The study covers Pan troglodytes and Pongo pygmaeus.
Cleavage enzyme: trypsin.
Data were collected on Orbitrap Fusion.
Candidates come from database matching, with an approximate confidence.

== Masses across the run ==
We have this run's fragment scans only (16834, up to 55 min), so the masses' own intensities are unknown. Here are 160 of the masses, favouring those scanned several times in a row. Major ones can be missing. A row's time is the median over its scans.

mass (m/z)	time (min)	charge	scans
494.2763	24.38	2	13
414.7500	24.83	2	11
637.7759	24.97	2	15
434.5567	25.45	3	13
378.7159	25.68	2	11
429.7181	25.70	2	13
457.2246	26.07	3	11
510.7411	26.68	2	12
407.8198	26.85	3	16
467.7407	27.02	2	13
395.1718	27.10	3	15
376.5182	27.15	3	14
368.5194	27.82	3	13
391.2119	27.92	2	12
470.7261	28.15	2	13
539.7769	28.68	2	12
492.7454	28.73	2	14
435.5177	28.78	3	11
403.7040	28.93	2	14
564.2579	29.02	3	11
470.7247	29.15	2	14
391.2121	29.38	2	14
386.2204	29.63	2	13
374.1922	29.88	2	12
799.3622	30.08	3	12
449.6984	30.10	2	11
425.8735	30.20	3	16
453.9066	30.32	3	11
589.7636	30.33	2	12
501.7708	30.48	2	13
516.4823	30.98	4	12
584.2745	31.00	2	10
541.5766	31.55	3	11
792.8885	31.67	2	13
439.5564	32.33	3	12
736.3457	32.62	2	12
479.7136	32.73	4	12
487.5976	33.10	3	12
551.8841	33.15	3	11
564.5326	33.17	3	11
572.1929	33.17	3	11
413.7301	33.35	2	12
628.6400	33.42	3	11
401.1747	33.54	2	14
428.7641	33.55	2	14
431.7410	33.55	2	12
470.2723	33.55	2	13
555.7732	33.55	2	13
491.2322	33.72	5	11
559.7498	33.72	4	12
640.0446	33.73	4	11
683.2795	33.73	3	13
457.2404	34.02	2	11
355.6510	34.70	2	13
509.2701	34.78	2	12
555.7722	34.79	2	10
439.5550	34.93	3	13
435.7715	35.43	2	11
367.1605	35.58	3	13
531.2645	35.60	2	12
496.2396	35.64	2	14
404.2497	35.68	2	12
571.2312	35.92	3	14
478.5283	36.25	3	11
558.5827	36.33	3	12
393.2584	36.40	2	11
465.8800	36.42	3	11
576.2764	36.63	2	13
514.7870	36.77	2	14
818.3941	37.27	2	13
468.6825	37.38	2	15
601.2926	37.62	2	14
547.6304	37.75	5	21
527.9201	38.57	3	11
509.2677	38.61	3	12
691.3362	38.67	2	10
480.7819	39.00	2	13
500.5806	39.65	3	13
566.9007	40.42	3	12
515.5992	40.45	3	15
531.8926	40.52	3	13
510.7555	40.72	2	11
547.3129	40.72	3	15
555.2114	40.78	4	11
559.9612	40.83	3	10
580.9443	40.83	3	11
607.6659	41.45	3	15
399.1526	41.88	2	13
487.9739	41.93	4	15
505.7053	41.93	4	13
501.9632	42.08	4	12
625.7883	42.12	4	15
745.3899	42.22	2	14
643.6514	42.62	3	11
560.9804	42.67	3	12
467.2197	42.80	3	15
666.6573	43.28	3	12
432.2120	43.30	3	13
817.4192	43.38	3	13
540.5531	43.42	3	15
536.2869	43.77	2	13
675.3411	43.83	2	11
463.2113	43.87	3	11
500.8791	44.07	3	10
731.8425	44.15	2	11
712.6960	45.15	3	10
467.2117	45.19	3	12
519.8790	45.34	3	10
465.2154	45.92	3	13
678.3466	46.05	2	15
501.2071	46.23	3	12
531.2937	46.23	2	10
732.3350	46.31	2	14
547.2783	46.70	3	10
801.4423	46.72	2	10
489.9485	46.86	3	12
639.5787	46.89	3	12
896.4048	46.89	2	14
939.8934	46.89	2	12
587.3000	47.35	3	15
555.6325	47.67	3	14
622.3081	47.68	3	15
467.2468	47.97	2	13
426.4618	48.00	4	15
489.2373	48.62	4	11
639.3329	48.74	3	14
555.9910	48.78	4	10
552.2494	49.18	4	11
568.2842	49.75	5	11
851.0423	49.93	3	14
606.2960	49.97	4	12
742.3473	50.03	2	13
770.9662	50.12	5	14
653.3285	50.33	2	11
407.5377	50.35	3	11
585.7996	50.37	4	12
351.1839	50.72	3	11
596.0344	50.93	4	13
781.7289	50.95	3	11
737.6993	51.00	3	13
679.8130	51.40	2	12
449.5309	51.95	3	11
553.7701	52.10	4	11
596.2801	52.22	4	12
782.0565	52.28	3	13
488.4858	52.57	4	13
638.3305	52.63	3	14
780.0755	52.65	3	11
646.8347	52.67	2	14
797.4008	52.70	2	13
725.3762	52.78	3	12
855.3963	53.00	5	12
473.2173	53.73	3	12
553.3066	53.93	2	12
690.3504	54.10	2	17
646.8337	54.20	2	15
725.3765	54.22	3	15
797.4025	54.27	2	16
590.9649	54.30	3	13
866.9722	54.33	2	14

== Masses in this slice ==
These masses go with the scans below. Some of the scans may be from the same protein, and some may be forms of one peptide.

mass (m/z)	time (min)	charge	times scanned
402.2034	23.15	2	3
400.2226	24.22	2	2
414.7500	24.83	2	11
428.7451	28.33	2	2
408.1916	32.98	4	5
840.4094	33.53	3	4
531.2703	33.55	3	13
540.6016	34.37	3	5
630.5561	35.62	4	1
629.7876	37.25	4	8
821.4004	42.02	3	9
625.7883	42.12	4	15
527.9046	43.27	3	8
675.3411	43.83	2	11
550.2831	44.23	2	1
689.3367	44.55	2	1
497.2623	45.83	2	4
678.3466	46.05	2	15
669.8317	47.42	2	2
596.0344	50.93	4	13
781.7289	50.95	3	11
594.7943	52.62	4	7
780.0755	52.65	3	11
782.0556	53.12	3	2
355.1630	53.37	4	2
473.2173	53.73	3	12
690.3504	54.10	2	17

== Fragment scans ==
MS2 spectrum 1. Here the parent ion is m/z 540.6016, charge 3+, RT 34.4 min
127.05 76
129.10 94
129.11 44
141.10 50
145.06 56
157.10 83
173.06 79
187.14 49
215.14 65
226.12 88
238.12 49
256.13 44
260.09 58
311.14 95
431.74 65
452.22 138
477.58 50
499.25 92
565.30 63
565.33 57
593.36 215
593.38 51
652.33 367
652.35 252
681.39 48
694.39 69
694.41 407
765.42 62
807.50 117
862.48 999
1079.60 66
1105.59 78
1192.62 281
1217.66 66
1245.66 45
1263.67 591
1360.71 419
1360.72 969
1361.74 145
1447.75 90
Peptide matches:
- GDSPASS[+27.9949]KPISINYR: likely
- GDSPAS[+27.9949]SKPISINYR: unlikely
The fragments leave the site open.
From: Fibronectin (FN1, A0A6D2WFV4)
Annotated peaks (top candidate): 862.48 (y7), 1360.72 (y12), 1263.67 (y11), 652.33 (y5), 1192.62 (y10), 452.22 (y3), 499.25 (internal PASS[+27.9949]K), 1447.75 (y13), 173.06 (b2), 1105.59 (y9), 431.74 (y7++), 565.30 (y4), 765.42 (y6), 260.09 (b3), 145.06 (a2), 1245.66 (y11-H2O)

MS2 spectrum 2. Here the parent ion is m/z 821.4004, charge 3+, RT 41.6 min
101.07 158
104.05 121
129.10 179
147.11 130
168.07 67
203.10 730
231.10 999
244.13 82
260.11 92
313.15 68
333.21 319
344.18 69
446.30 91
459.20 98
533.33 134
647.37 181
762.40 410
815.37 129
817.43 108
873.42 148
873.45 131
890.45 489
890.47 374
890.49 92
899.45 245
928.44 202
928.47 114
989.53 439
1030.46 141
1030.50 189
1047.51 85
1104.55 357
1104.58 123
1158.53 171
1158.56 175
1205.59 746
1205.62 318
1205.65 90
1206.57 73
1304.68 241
Peptide matches:
- TEIDKPSQMQVTDVQDNSISVK: confident
From: Fibronectin (FN1, A0A6D2WFV4)
Annotated peaks: 231.10 (b2), 1205.59 (y11), 203.10 (a2), 890.45 (y8), 989.53 (y9), 762.40 (y7), 1104.55 (y10), 333.21 (y3), 899.45 (b8), 1304.68 (y12), 1030.50 (b9), 647.37 (y6), 129.10 (y1-H2O), 1158.56 (b10), 101.07 (Imm-Q), 873.42 (y8-NH3), 533.33 (y5), 147.11 (y1), 104.05 (Imm-M), 459.20 (b4), 260.11 (internal QM), 446.30 (y4), 244.13 (internal DK), 344.18 (b3), 313.15 (internal PSQ)

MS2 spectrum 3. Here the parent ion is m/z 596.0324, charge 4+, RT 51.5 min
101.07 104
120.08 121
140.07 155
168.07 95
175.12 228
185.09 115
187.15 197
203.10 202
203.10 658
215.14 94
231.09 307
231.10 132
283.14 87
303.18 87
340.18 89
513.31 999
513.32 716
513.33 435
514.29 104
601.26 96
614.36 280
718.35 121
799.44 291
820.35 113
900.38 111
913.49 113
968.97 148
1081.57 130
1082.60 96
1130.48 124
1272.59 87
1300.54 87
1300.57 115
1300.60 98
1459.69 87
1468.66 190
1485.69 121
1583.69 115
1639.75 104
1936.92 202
Peptide matches:
- TETITGFQVDAVPANGQTPIQR plus a calcium ion in place of two protons (+37.947 Da), site not determined: probable
From: Fibronectin (FN1, A0A6D2WFV4)
Annotated peaks: 513.31 (y4), 203.10 (a2), 231.09 (b2), 799.44 (y7), 614.36 (y5), 175.12 (y1), 1936.92 (y18), 187.15 (internal TI-CO), 1468.66 (b14), 968.97 (y18++), 1081.57 (y10), 1130.48 (b10), 120.08 (Imm-F), 1485.69 (y14-H2O), 1300.57 (b12), 913.49 (y8), 1639.75 (b16), 101.07 (Imm-Q), 215.14 (internal TI), 1272.59 (a12), 283.14 (internal PAN), 303.18 (y2)

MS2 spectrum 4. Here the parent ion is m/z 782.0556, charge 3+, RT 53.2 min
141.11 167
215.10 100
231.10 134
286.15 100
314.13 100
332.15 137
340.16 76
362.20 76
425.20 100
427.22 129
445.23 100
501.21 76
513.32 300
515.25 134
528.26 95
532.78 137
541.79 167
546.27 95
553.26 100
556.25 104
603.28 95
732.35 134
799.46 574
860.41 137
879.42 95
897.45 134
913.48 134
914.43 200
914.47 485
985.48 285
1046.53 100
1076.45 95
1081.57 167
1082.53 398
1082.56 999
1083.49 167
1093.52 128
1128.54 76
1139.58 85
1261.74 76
Compared with scan 3, the neutral mass is about 36.96 Da lighter. Recurring here: that scan's b2, y4 and y7.
Peptide matches:
- TETITGFQVDAVPAN[+0.9840]GQTPIQR: probable
From: Fibronectin (FN1, A0A6D2WFV4)
Annotated peaks: 1082.56 (y10), 799.46 (y7), 914.47 (y8), 513.32 (y4), 541.79 (y10++), 332.15 (b3), 532.78 (y10-H2O++), 860.41 (b8-H2O), 231.10 (b2), 732.35 (b7-H2O), 897.45 (y8-NH3), 427.22 (b4-H2O), 286.15 (y2-NH3), 314.13 (b3-H2O), 445.23 (b4), 528.26 (b5-H2O), 546.27 (b5)

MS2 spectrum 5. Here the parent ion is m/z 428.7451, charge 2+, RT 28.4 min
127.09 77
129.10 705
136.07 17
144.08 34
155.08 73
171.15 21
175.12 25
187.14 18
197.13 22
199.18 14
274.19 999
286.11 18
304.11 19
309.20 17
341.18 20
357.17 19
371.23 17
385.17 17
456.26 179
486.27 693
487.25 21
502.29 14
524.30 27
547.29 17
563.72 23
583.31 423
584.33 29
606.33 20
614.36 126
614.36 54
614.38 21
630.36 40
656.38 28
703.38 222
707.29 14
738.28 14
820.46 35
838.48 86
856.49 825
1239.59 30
Peptide matches:
- [+27.9949]-TIKPDVR: possible
- T[+27.9949]IKPDVR: unlikely
The fragments leave the site open.
From: Fibronectin (FN1, A0A6D2WFV4)
Annotated peaks (top candidate): 274.19 (y2), 856.49 (precursor), 486.27 (y4), 583.31 (b5), 614.36 (y5), 175.12 (y1), 341.18 (internal KPD), 371.23 (b3)

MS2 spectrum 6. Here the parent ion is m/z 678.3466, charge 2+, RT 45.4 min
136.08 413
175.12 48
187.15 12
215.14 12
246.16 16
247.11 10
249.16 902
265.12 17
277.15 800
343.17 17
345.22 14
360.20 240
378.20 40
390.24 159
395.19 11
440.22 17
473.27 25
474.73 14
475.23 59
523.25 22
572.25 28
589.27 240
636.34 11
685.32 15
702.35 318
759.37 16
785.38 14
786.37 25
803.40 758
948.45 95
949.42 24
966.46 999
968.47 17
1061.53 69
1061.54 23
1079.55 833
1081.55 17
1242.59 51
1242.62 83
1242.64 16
Peptide matches:
- IYLYTLNDNAR: confident
From: Fibronectin (FN1, A0A6D2WFV4)
Annotated peaks: 966.46 (y8), 249.16 (a2), 1079.55 (y9), 277.15 (b2), 803.40 (y7), 136.08 (Imm-Y), 702.35 (y6), 360.20 (y3), 589.27 (y5), 390.24 (b3), 948.45 (y8-H2O), 1242.62 (y10), 475.23 (y4), 175.12 (y1), 378.20 (internal LYT), 572.25 (y5-NH3), 786.37 (y7-NH3), 1061.54 (y9-H2O), 440.22 (internal YLY), 343.17 (y3-NH3), 265.12 (internal YT), 246.16 (y2), 685.32 (y6-NH3), 474.73 (y8-H2O++), 785.38 (y7-H2O), 215.14 (internal TL), 187.15 (internal TL-CO), 636.34 (b5-H2O), 247.11 (internal YT-H2O)

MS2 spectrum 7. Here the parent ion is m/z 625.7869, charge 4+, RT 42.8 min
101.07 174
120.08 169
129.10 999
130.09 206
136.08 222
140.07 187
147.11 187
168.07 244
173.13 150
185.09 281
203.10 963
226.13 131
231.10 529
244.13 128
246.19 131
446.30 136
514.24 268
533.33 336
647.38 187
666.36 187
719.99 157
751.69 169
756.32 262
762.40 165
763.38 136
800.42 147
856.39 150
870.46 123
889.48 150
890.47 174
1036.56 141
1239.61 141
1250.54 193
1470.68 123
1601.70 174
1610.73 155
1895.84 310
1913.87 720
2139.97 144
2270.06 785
Compared with scan 2, the neutral mass is about 37.94 Da heavier. The peaks in common include that scan's b2, y1, y4, y5, y6, y7 and y8.
Peptide matches:
- TEIDKPSQMQVTDVQDNSISVK and a calcium ion in place of two protons (+37.947 Da), position not fixed by the fragments: probable
From: Fibronectin (FN1, A0A6D2WFV4)
Annotated peaks: 129.10 (y1-H2O), 203.10 (a2), 2270.06 (y20), 1913.87 (y17), 231.10 (b2), 533.33 (y5), 1895.84 (y17-H2O), 756.32 (b13++), 130.09 (y1-NH3), 147.11 (y1), 647.38 (y6), 1601.70 (y14), 101.07 (Imm-Q), 890.47 (y8), 762.40 (y7), 1610.73 (b14), 856.39 (y15-H2O++), 2139.97 (y19-NH3), 1239.61 (b11-H2O), 446.30 (y4), 246.19 (y2), 244.13 (internal DK), 1470.68 (y13)

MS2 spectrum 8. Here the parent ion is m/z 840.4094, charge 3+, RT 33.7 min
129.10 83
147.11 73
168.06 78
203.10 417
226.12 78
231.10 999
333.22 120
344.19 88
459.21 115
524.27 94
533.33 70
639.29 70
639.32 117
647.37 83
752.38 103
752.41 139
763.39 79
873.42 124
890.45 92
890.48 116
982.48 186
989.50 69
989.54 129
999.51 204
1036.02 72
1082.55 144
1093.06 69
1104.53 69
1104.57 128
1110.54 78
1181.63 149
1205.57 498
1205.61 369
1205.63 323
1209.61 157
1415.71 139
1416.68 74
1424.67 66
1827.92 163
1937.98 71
Relative to scan 2, the neutral mass is about 57.03 Da heavier. Recurring here: scan 2's b3, b4, y1, y5, y6, y8, y9 and y11.
Peptide matches:
- TEIDKPSQM[+57.0215]QVTDVQDNSISVK: likely
From: Fibronectin (FN1, A0A6D2WFV4), if the peptide is right
Annotated peaks: 231.10 (b2), 203.10 (a2), 1205.61 (y11), 1209.61 (y21++), 1415.71 (b12), 989.54 (y9), 1104.57 (y10), 873.42 (y8-NH3), 459.21 (b4), 890.45 (y8), 344.19 (b3), 129.10 (y1-H2O), 647.37 (y6), 147.11 (y1), 533.33 (y5)

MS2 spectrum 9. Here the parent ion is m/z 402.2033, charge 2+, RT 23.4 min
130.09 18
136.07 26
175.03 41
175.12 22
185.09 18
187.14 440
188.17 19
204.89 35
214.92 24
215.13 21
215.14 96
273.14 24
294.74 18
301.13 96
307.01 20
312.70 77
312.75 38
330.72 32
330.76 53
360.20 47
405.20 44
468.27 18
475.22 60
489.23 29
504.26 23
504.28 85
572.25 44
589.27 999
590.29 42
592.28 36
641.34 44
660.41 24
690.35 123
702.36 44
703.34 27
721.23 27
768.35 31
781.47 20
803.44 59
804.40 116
Against scan 6, the neutral mass is about 552.29 Da lighter. Shared peaks include scan 6's y1, y3, y4, y5 and y6.
Peptide matches:
- TLNDNAR: confident
From: Fibronectin (FN1, A0A6D2WFV4)
Annotated peaks: 589.27 (y5), 187.14 (a2), 215.14 (b2), 475.22 (y4), 360.20 (y3), 702.36 (y6), 572.25 (y5-NH3), 175.12 (y1)

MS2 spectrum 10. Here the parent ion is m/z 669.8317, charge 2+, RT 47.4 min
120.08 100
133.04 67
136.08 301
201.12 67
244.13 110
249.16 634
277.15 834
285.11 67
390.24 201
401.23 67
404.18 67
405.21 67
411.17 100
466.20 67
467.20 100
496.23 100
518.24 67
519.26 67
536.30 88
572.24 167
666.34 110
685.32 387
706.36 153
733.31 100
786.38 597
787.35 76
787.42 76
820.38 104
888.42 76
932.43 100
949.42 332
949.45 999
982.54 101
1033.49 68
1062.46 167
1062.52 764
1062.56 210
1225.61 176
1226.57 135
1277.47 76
Peptide matches:
- IYLYTLNDN[-17.0265]AR: unlikely
- IYLYTLN[-17.0265]DNAR: unlikely
The fragments leave the site open.
From: Fibronectin (FN1, A0A6D2WFV4), if the peptide is right
Annotated peaks (top candidate): 949.45 (y8), 277.15 (b2), 1062.52 (y9), 249.16 (a2), 786.38 (y7), 685.32 (y6), 136.08 (Imm-Y), 390.24 (b3), 572.24 (y5), 932.43 (y8-NH3)

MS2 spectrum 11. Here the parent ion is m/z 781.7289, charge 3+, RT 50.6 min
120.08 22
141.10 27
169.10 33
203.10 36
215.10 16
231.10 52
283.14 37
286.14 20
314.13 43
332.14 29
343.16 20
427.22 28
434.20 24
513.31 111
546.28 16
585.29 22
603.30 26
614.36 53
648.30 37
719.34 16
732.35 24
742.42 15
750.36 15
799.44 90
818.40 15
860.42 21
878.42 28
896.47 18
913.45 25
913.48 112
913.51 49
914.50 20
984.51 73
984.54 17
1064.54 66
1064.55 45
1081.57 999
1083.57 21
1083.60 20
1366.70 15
Against scan 4, the neutral mass is about 0.98 Da lighter. Shared peaks include that scan's b2, b3, b5, y4 and y7. Shifted by that mass: scan 4's y8 to 913.48, y10 to 1081.57.
Peptide matches:
- TETITGFQVDAVPANGQTPIQR: confident
From: Fibronectin (FN1, A0A6D2WFV4)
Annotated peaks: 1081.57 (y10), 913.48 (y8), 513.31 (y4), 799.44 (y7), 984.51 (y9), 614.36 (y5), 231.10 (b2), 1064.55 (y10-NH3), 314.13 (b3-H2O), 283.14 (internal PAN), 203.10 (a2), 169.10 (internal PA), 332.14 (b3), 427.22 (b4-H2O), 878.42 (b8), 141.10 (internal PA-CO), 603.30 (b6), 434.20 (internal TGFQ), 732.35 (b7-H2O), 585.29 (b6-H2O), 120.08 (Imm-F), 860.42 (b8-H2O), 343.16 (internal QVD), 286.14 (internal VDA), 215.10 (internal VD), 546.28 (b5), 742.42 (y6), 750.36 (b7), 1366.70 (y13)

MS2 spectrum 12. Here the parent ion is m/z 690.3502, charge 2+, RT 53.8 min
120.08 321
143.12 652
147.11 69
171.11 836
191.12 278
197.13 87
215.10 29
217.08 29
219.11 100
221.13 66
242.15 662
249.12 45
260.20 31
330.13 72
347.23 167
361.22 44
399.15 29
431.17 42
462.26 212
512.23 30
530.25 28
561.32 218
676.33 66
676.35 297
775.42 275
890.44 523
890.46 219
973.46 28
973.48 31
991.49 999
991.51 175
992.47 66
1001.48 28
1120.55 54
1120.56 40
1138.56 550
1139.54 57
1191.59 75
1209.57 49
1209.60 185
Peptide matches:
- GLAFTDVDVDSIK: confident
From: Fibronectin (FN1, A0A6D2WFV4)
Annotated peaks: 991.49 (y9), 171.11 (b2), 242.15 (b3), 143.12 (a2), 1138.56 (y10), 890.44 (y8), 120.08 (Imm-F), 676.35 (y6), 191.12 (internal AF-CO), 775.42 (y7), 561.32 (y5), 462.26 (y4), 1209.60 (y11), 347.23 (y3), 219.11 (internal AF), 1191.59 (y11-H2O), 330.13 (internal DVD), 147.11 (y1), 221.13 (internal FT-CO), 1120.55 (y10-H2O), 249.12 (internal FT), 260.20 (y2), 973.48 (y9-H2O), 215.10 (internal DV), 217.08 (internal TD)

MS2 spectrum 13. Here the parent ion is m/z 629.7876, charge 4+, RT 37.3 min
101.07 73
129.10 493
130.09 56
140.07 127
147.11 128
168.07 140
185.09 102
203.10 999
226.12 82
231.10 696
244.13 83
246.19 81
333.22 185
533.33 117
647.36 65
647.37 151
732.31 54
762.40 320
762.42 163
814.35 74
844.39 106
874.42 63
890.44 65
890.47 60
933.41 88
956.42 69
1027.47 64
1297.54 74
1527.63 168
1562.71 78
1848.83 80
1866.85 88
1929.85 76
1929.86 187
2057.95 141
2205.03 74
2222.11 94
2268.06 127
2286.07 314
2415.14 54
Relative to scan 7, this peptide measures about 16.00 Da heavier. Shared peaks include that scan's b2, y1, y2, y5, y6, y7 and y8. Shifted by that mass: that scan's y17 to 1929.85, y20 to 2286.07.
Peptide matches:
- TEIDKPSQM[+15.9949]QVTDVQDNSISVK plus a calcium ion in place of two protons (+37.947 Da), site not determined: probable
From: Fibronectin (FN1, A0A6D2WFV4)
Annotated peaks: 203.10 (a2), 231.10 (b2), 129.10 (y1-H2O), 762.40 (y7), 2286.07 (y20), 333.22 (y3), 1527.63 (b13), 647.37 (y6), 2057.95 (y18), 147.11 (y1), 2268.06 (y20-H2O), 533.33 (y5), 185.09 (internal PS), 244.13 (internal DK), 246.19 (y2), 1562.71 (b14-CH4SO), 1929.85 (y17), 956.42 (y17-H2O++), 890.47 (y8), 130.09 (y1-NH3), 2415.14 (y21)

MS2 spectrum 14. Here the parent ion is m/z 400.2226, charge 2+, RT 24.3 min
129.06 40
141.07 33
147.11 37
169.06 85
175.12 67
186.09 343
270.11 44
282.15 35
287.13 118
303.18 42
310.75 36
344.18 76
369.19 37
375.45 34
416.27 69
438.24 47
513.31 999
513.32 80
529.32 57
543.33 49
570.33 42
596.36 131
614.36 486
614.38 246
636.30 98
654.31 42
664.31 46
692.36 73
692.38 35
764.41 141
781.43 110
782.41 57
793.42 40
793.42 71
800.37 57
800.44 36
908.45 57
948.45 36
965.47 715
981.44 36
Relative to scan 3, this peptide measures about 1581.67 Da lighter. Recurring here: that scan's y1, y2, y4 and y5.
Peptide matches:
- GQTPIQR: confident
From: Fibronectin (FN1, A0A6D2WFV4)
Annotated peaks: 513.31 (y4), 614.36 (y5), 186.09 (b2), 596.36 (y5-H2O), 287.13 (b3), 169.06 (b2-NH3), 416.27 (y3), 175.12 (y1), 270.11 (b3-NH3), 303.18 (y2)

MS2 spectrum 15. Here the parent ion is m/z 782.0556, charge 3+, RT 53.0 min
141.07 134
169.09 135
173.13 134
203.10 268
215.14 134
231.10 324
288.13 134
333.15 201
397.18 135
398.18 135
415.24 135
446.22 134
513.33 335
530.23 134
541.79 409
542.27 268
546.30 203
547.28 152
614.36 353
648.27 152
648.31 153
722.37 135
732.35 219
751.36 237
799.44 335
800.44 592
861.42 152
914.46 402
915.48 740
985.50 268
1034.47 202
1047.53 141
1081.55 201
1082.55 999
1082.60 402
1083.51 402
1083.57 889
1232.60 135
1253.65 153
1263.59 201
Same precursor as scan 4 and at about the same time. Recurring here: that scan's y7, y8, y10 and y10++.
Peptide matches:
- TETITGFQVDAVPAN[+0.9840]GQTPIQR: possible
From: Fibronectin (FN1, A0A6D2WFV4), if the peptide is right
Annotated peaks: 1082.55 (y10), 541.79 (y10++), 914.46 (y8), 614.36 (y5), 799.44 (y7), 203.10 (a2), 985.50 (y9), 732.35 (b7-H2O)

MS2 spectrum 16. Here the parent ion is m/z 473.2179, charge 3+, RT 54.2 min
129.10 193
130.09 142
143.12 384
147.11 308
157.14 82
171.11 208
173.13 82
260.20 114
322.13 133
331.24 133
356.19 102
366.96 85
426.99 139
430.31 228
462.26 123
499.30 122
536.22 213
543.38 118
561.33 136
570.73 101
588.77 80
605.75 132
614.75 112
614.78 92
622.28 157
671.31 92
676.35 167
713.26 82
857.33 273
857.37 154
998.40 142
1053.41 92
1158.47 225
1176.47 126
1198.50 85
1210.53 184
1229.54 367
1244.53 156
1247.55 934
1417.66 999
Peptide matches:
- GLAFTDVDVDSIK, carrying a calcium ion in place of two protons (+37.947 Da) at an undetermined site: possible
From: Fibronectin (FN1, A0A6D2WFV4), if the peptide is right
Annotated peaks: 1417.66 (precursor), 1247.55 (y11), 143.12 (a2), 1229.54 (y11-H2O), 147.11 (y1), 857.33 (b8), 1158.47 (b11), 171.11 (b2), 129.10 (y1-H2O), 130.09 (y1-NH3), 561.33 (y5), 462.26 (y4), 260.20 (y2), 1053.41 (b10-H2O)

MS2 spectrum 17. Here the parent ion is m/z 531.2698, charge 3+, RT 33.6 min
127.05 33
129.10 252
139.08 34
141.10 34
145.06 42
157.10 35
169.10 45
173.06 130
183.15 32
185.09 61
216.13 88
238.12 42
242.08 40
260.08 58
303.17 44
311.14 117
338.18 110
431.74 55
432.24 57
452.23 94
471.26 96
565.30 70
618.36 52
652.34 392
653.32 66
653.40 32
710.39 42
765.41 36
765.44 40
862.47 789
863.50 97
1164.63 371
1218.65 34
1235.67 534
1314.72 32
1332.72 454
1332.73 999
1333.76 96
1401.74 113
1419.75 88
Peptide matches:
- GDSPASSKPISINYR: confident
From: Fibronectin (FN1, A0A6D2WFV4)
Annotated peaks: 1332.73 (y12), 862.47 (y7), 1235.67 (y11), 652.34 (y5), 1164.63 (y10), 173.06 (b2), 1401.74 (y13-H2O), 338.18 (y2), 471.26 (internal PASSK), 452.23 (y3), 1419.75 (y13), 216.13 (internal SK), 565.30 (y4), 185.09 (internal SP), 260.08 (b3), 432.24 (y7++ isotope), 431.74 (y7++), 169.10 (internal PA), 303.17 (internal SSK), 710.39 (y13++), 145.06 (a2), 242.08 (b3-H2O), 765.41 (y6), 157.10 (internal SP-CO), 141.10 (internal PA-CO), 1218.65 (y11-NH3), 1314.72 (y12-H2O)

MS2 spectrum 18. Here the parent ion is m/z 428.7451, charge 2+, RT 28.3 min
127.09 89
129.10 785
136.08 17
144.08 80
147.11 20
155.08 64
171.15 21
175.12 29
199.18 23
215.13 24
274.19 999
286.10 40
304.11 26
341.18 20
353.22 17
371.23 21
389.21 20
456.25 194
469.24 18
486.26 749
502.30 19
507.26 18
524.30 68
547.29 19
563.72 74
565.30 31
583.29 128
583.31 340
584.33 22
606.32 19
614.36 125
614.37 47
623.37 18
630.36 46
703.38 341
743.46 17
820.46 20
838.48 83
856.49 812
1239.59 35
Peptide matches:
- [+27.9949]-TIKPDVR: possible
- T[+27.9949]IKPDVR: unlikely
The fragments leave the site open.
From: Fibronectin (FN1, A0A6D2WFV4)
Annotated peaks (top candidate): 274.19 (y2), 856.49 (precursor), 486.26 (y4), 583.31 (b5), 614.36 (y5), 565.30 (b5-H2O), 175.12 (y1), 371.23 (b3), 341.18 (internal KPD), 389.21 (y3), 469.24 (y4-NH3), 353.22 (b3-H2O)

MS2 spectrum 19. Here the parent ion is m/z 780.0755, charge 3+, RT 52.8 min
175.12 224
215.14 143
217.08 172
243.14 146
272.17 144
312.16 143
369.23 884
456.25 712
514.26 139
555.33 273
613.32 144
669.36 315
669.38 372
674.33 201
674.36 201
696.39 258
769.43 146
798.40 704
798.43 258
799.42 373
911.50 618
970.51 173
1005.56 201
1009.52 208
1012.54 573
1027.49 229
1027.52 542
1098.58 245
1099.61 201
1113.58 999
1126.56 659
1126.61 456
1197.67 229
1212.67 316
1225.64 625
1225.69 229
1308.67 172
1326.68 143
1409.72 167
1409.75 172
Peptide matches:
- DTLTSRPAQGVVTTLENVSPPR: confident
From: Fibronectin (FN1, A0A6D2WFV4)
Annotated peaks: 1113.58 (y10), 369.23 (y3), 456.25 (y4), 798.40 (y7), 1126.56 (b11), 1225.64 (b12), 911.50 (y8), 1012.54 (y9), 1027.52 (b10), 1212.67 (y11), 669.36 (y6), 555.33 (y5), 175.12 (y1), 1009.52 (b10-H2O), 674.36 (b6), 970.51 (b9), 217.08 (b2), 1308.67 (b13-H2O), 1409.75 (b14-H2O), 272.17 (y2), 613.32 (b12++), 215.14 (internal TL), 1326.68 (b13), 514.26 (b10++)

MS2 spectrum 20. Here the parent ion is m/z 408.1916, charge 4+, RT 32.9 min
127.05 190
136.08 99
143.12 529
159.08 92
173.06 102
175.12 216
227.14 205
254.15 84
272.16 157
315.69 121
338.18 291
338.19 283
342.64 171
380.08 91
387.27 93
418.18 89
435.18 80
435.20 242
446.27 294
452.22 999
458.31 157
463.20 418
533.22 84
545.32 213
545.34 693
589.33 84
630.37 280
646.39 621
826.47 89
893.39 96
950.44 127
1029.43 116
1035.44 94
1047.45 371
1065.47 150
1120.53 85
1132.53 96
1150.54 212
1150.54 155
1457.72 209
Peptide matches: no confident match

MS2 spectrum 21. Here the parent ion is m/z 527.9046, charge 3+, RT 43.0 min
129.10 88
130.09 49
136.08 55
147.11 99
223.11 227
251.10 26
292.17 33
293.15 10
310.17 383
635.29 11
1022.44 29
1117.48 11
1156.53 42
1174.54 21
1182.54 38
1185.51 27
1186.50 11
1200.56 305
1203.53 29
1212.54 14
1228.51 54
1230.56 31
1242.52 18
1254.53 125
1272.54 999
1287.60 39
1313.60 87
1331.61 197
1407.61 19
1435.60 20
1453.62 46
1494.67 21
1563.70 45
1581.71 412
Peptide matches:
- SYTITGLQPGTDYK, carrying a calcium ion in place of two protons (+37.947 Da) at an undetermined site: possible
From: Fibronectin (FN1, A0A6D2WFV4), if the peptide is right
Annotated peaks: 1272.54 (b12), 1581.71 (precursor), 310.17 (y2), 223.11 (a2), 1331.61 (y12), 1254.53 (b12-H2O), 147.11 (y1), 129.10 (y1-H2O), 1313.60 (y12-H2O), 136.08 (Imm-Y), 130.09 (y1-NH3), 292.17 (y2-H2O), 1230.56 (y11), 251.10 (b2), 1494.67 (y13), 1435.60 (b13), 1407.61 (a13), 1212.54 (y11-H2O), 1117.48 (y10), 293.15 (y2-NH3)

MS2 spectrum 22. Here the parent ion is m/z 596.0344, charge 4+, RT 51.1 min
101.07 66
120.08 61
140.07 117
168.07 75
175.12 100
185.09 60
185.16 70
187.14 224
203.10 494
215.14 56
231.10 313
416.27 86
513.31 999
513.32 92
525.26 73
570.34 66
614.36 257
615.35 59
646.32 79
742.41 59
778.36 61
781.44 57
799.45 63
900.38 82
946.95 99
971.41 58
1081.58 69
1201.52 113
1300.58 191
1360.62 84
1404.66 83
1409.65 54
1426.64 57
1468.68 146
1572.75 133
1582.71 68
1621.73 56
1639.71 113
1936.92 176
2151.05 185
Compared with scan 11, this peptide measures about 37.94 Da heavier. The peaks in common include that scan's b2, y4, y5, y6, y7 and y10. Moved by the same mass: that scan's y13 to 1404.66.
Peptide matches:
- TETITGFQVDAVPANGQTPIQR + a potassium ion in place of a proton (+37.956 Da) (site open): probable
From: Fibronectin (FN1, A0A6D2WFV4)
Annotated peaks: 513.31 (y4), 203.10 (a2), 231.10 (b2), 614.36 (y5), 187.14 (internal TI-CO), 1300.58 (b12), 2151.05 (y20), 1936.92 (y18), 1468.68 (b14), 1639.71 (b16), 1201.52 (b11), 175.12 (y1), 416.27 (y3), 1404.66 (y13), 1081.58 (y10), 1582.71 (b15), 101.07 (Imm-Q), 799.45 (y7), 120.08 (Imm-F), 742.41 (y6), 781.44 (y7-H2O), 215.14 (internal TI), 1621.73 (b16-H2O)

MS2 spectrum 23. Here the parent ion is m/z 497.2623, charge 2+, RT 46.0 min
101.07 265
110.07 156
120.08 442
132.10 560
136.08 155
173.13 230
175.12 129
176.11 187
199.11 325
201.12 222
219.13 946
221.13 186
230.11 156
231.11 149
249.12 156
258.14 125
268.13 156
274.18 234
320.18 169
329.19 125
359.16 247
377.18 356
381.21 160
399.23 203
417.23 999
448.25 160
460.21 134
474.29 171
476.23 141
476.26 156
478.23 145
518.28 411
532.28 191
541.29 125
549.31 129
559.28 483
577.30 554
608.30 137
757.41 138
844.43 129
Peptide matches:
- FTQVTPTSL: confident
From: Fibronectin (FN1, A0A6D2WFV4)
Annotated peaks: 417.23 (y4), 219.13 (y2), 132.10 (y1), 577.30 (b5), 559.28 (b5-H2O), 120.08 (Imm-F), 518.28 (y5), 377.18 (b3), 199.11 (internal TP), 101.07 (Imm-Q), 201.12 (y2-H2O), 399.23 (y4-H2O), 221.13 (a2), 320.18 (y3), 448.25 (a4), 230.11 (internal TQ), 249.12 (b2), 476.26 (b4), 231.11 (b2-H2O), 844.43 (b8-H2O)

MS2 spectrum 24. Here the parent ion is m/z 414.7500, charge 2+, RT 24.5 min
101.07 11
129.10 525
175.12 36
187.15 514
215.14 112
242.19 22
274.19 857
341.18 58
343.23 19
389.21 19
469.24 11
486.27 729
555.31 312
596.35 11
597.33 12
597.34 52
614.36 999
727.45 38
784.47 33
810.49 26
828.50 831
Peptide matches:
- TIKPDVR: confident
From: Fibronectin (FN1, A0A6D2WFV4)
Annotated peaks: 614.36 (y5), 274.19 (y2), 828.50 (precursor), 486.27 (y4), 187.15 (a2), 555.31 (b5), 215.14 (b2), 341.18 (internal KPD), 727.45 (y6), 175.12 (y1), 242.19 (internal IK), 389.21 (y3), 343.23 (b3), 597.33 (y5-NH3), 469.24 (y4-NH3), 596.35 (y5-H2O)

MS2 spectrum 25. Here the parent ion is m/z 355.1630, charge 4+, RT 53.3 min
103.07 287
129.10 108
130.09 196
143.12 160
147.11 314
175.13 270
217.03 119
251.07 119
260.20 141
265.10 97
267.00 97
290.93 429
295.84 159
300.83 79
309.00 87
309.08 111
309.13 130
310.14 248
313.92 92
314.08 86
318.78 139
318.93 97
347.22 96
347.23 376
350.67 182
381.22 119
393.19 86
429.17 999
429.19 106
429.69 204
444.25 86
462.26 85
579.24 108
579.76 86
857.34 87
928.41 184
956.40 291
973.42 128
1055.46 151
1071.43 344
Peptide matches:
- GLAFTDVDVDSIK with a calcium ion in place of two protons (+37.947 Da) (unlocalised): possible
From: Fibronectin (FN1, A0A6D2WFV4), if the peptide is right
Annotated peaks: 347.23 (y3), 1071.43 (b10), 147.11 (y1), 956.40 (b9), 130.09 (y1-NH3), 928.41 (a9), 350.67 (precursor-H2O++++), 143.12 (a2), 260.20 (y2), 129.10 (y1-H2O), 857.34 (b8), 444.25 (y4-H2O), 579.76 (y10-H2O++), 462.26 (y4)

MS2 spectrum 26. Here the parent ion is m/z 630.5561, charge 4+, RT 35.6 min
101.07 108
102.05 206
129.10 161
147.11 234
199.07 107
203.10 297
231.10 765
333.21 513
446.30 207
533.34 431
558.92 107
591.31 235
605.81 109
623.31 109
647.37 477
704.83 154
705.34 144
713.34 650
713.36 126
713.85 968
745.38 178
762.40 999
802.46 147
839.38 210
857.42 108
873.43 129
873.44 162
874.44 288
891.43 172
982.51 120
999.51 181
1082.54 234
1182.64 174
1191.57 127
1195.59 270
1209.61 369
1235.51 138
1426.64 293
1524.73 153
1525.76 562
Peptide matches:
- TEIDKPSQM[+57.0215]QVTDVQDNSISVK: unlikely
From: Fibronectin (FN1, A0A6D2WFV4), if the peptide is right
Annotated peaks: 762.40 (y7), 231.10 (b2), 333.21 (y3), 647.37 (y6), 533.34 (y5), 1209.61 (y21++), 203.10 (a2), 147.11 (y1), 446.30 (y4), 745.38 (y7-NH3), 873.43 (y8-NH3), 101.07 (Imm-Q)

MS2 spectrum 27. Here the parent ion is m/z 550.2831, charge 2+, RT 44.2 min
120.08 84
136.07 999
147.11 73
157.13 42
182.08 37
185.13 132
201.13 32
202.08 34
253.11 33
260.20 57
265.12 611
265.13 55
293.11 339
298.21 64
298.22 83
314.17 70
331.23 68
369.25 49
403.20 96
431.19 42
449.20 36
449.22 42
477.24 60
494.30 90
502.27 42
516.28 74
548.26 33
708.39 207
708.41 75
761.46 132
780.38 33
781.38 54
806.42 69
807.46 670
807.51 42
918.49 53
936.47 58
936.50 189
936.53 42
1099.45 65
Peptide matches:
- YEVS[+27.9949]VYALK: probable
From: Fibronectin (FN1, A0A6D2WFV4)
Annotated peaks: 136.07 (Imm-Y), 807.46 (y7), 265.12 (a2), 293.11 (b2), 708.39 (y6), 936.50 (y8), 185.13 (internal AL), 494.30 (y4), 147.11 (y1), 314.17 (internal VS[+27.9949]V), 331.23 (y3), 260.20 (y2), 918.49 (y8-H2O), 449.20 (internal S[+27.9949]VYA)

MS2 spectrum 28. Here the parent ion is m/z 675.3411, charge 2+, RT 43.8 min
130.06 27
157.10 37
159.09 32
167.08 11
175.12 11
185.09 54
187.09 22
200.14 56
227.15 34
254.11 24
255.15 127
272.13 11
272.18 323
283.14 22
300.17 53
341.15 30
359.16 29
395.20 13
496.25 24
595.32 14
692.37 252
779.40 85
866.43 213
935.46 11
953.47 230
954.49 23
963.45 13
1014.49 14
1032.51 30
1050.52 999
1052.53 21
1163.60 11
Peptide matches:
- WLPSSSPVTGYR: confident
From: Fibronectin (FN1, A0A6D2WFV4)
Annotated peaks: 1050.52 (y10), 272.18 (a2), 692.37 (y6), 953.47 (y9), 866.43 (y8), 779.40 (y7), 185.09 (internal PS), 300.17 (b2), 157.10 (internal PS-CO), 159.09 (Imm-W), 1032.51 (y10-H2O), 359.16 (internal PSSS), 496.25 (y4), 254.11 (internal PSS-H2O), 595.32 (y5), 395.20 (y3), 175.12 (y1), 935.46 (y9-H2O), 1163.60 (y11), 272.13 (internal PSS), 167.08 (internal PS-H2O)

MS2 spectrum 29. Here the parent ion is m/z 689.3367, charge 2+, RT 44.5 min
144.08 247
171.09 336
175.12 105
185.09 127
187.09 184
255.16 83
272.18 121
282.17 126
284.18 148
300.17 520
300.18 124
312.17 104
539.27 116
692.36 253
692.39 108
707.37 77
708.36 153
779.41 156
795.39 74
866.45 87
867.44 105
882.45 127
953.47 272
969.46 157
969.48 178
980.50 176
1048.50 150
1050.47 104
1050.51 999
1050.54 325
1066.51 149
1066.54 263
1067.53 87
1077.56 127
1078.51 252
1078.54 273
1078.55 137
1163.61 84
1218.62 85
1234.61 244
Peptide matches: not identified

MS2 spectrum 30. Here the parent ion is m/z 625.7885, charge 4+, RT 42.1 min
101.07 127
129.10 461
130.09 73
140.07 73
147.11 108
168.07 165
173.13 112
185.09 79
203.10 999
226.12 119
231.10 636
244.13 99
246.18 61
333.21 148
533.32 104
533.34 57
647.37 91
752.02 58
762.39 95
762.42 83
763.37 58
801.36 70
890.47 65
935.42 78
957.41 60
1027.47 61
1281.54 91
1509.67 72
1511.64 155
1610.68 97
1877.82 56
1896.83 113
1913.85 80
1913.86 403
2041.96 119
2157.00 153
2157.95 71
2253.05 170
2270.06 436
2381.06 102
Relative to scan 2, this peptide measures about 37.95 Da heavier. Recurring here: that scan's b2, y1, y3, y6 and y7.
Peptide matches:
- TEIDKPSQMQVTDVQDNSISVK plus a potassium ion in place of a proton (+37.956 Da), site not determined: probable
From: Fibronectin (FN1, A0A6D2WFV4)
Annotated peaks: 203.10 (a2), 231.10 (b2), 129.10 (y1-H2O), 2270.06 (y20), 1913.86 (y17), 2253.05 (y20-NH3), 1511.64 (b13), 2157.00 (y19), 333.21 (y3), 101.07 (Imm-Q), 2041.96 (y18), 1896.83 (y17-NH3), 147.11 (y1), 2381.06 (y21-H2O), 244.13 (internal DK), 1610.68 (b14), 762.39 (y7), 647.37 (y6), 185.09 (internal PS), 130.09 (y1-NH3), 801.36 (y14++), 890.47 (y8), 246.18 (y2)

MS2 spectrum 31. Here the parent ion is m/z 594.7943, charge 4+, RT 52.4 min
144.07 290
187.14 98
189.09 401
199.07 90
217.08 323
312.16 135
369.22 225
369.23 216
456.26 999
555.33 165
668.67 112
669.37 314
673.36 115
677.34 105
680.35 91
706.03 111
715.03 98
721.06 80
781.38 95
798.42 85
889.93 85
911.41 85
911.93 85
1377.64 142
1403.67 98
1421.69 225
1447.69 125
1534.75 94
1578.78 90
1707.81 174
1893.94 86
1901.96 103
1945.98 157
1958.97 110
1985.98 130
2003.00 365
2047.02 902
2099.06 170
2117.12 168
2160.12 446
Peptide matches: no confident match

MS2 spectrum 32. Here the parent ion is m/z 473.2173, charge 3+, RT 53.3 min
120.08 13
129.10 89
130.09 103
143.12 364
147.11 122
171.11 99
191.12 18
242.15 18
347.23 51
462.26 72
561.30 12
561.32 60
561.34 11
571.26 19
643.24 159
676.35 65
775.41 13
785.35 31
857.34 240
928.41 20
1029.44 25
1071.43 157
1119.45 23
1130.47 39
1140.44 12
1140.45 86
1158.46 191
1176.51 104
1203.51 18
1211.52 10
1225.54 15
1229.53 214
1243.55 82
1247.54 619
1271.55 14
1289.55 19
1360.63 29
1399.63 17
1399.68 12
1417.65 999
Against scan 12, the neutral mass is about 37.94 Da heavier. Shared peaks include that scan's b2, b3, y1, y3, y4, y5, y6 and y7. Shifted by that mass: that scan's y9 to 1029.44, y10 to 1176.51, y11 to 1247.54.
Peptide matches:
- GLAFTDVDVDSIK, carrying a calcium ion in place of two protons (+37.947 Da) at an undetermined site: probable
From: Fibronectin (FN1, A0A6D2WFV4)
Annotated peaks: 1417.65 (precursor), 1247.54 (y11), 143.12 (a2), 857.34 (b8), 1229.53 (y11-H2O), 1158.46 (b11), 643.24 (b6), 1071.43 (b10), 147.11 (y1), 1176.51 (y10), 130.09 (y1-NH3), 171.11 (b2), 129.10 (y1-H2O), 1140.45 (b11-H2O), 1243.55 (a12), 462.26 (y4), 676.35 (y6), 561.32 (y5), 347.23 (y3), 1130.47 (a11), 1360.63 (y12), 1029.44 (y9), 242.15 (b3), 1271.55 (b12), 120.08 (Imm-F), 775.41 (y7)

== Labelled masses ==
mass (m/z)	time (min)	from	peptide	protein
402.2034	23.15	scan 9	TLNDNAR	FN1
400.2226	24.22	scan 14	GQTPIQR	FN1
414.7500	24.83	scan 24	TIKPDVR	FN1
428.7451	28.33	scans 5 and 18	[+27.9949]-TIKPDVR (site uncertain)	FN1
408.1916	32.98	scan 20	not assigned	-
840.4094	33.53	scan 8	TEIDKPSQM[+57.0215]QVTDVQDNSISVK (uncertain)	FN1, if the peptide is right
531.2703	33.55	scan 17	GDSPASSKPISINYR	FN1
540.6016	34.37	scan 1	GDSPASS[+27.9949]KPISINYR (site uncertain)	FN1
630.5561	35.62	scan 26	TEIDKPSQM[+57.0215]QVTDVQDNSISVK (only a guess)	FN1, if the peptide is right
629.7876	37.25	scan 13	TEIDKPSQM[+15.9949]QVTDVQDNSISVK + a calcium ion in place of two protons (+37.947 Da) (site open)	FN1
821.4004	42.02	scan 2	TEIDKPSQMQVTDVQDNSISVK	FN1
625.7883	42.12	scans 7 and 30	TEIDKPSQMQVTDVQDNSISVK plus a potassium ion in place of a proton (+37.956 Da), site not determined	FN1
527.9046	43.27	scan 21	SYTITGLQPGTDYK with a calcium ion in place of two protons (+37.947 Da) (unlocalised) (only a guess)	FN1, if the peptide is right
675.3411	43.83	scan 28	WLPSSSPVTGYR	FN1
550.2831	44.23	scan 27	YEVS[+27.9949]VYALK	FN1
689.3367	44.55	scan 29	not assigned	-
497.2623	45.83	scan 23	FTQVTPTSL	FN1
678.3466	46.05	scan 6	IYLYTLNDNAR	FN1
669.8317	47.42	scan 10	IYLYTLNDN[-17.0265]AR (only a guess)	FN1, if the peptide is right
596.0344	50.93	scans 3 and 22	TETITGFQVDAVPANGQTPIQR and a calcium ion in place of two protons (+37.947 Da), position not fixed by the fragments	FN1
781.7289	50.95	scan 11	TETITGFQVDAVPANGQTPIQR	FN1
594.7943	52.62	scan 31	not assigned	-
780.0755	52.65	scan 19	DTLTSRPAQGVVTTLENVSPPR	FN1
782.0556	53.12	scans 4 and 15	TETITGFQVDAVPAN[+0.9840]GQTPIQR	FN1
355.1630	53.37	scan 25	GLAFTDVDVDSIK, carrying a calcium ion in place of two protons (+37.947 Da) at an undetermined site (only a guess)	FN1, if the peptide is right
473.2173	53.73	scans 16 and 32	GLAFTDVDVDSIK with a calcium ion in place of two protons (+37.947 Da); the site is not settled	FN1
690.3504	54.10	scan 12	GLAFTDVDVDSIK	FN1

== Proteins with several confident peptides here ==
- Scans 1, 2, 3, 4, 5, 6, 7, 9, 11, 12, 13, 14, 17, 18, 19, 22, 23, 24, 27, 28, 30 and 32: 12 peptides of Fibronectin (FN1, A0A6D2WFV4). These scans cover residues 1616-1664, 1728-1740, 1821-1829, 1879-1909, 1929-1957 and 1972-1982 of its 2477 residues. Scans 8, 10, 15, 16, 21, 25 and 26 may belong here too.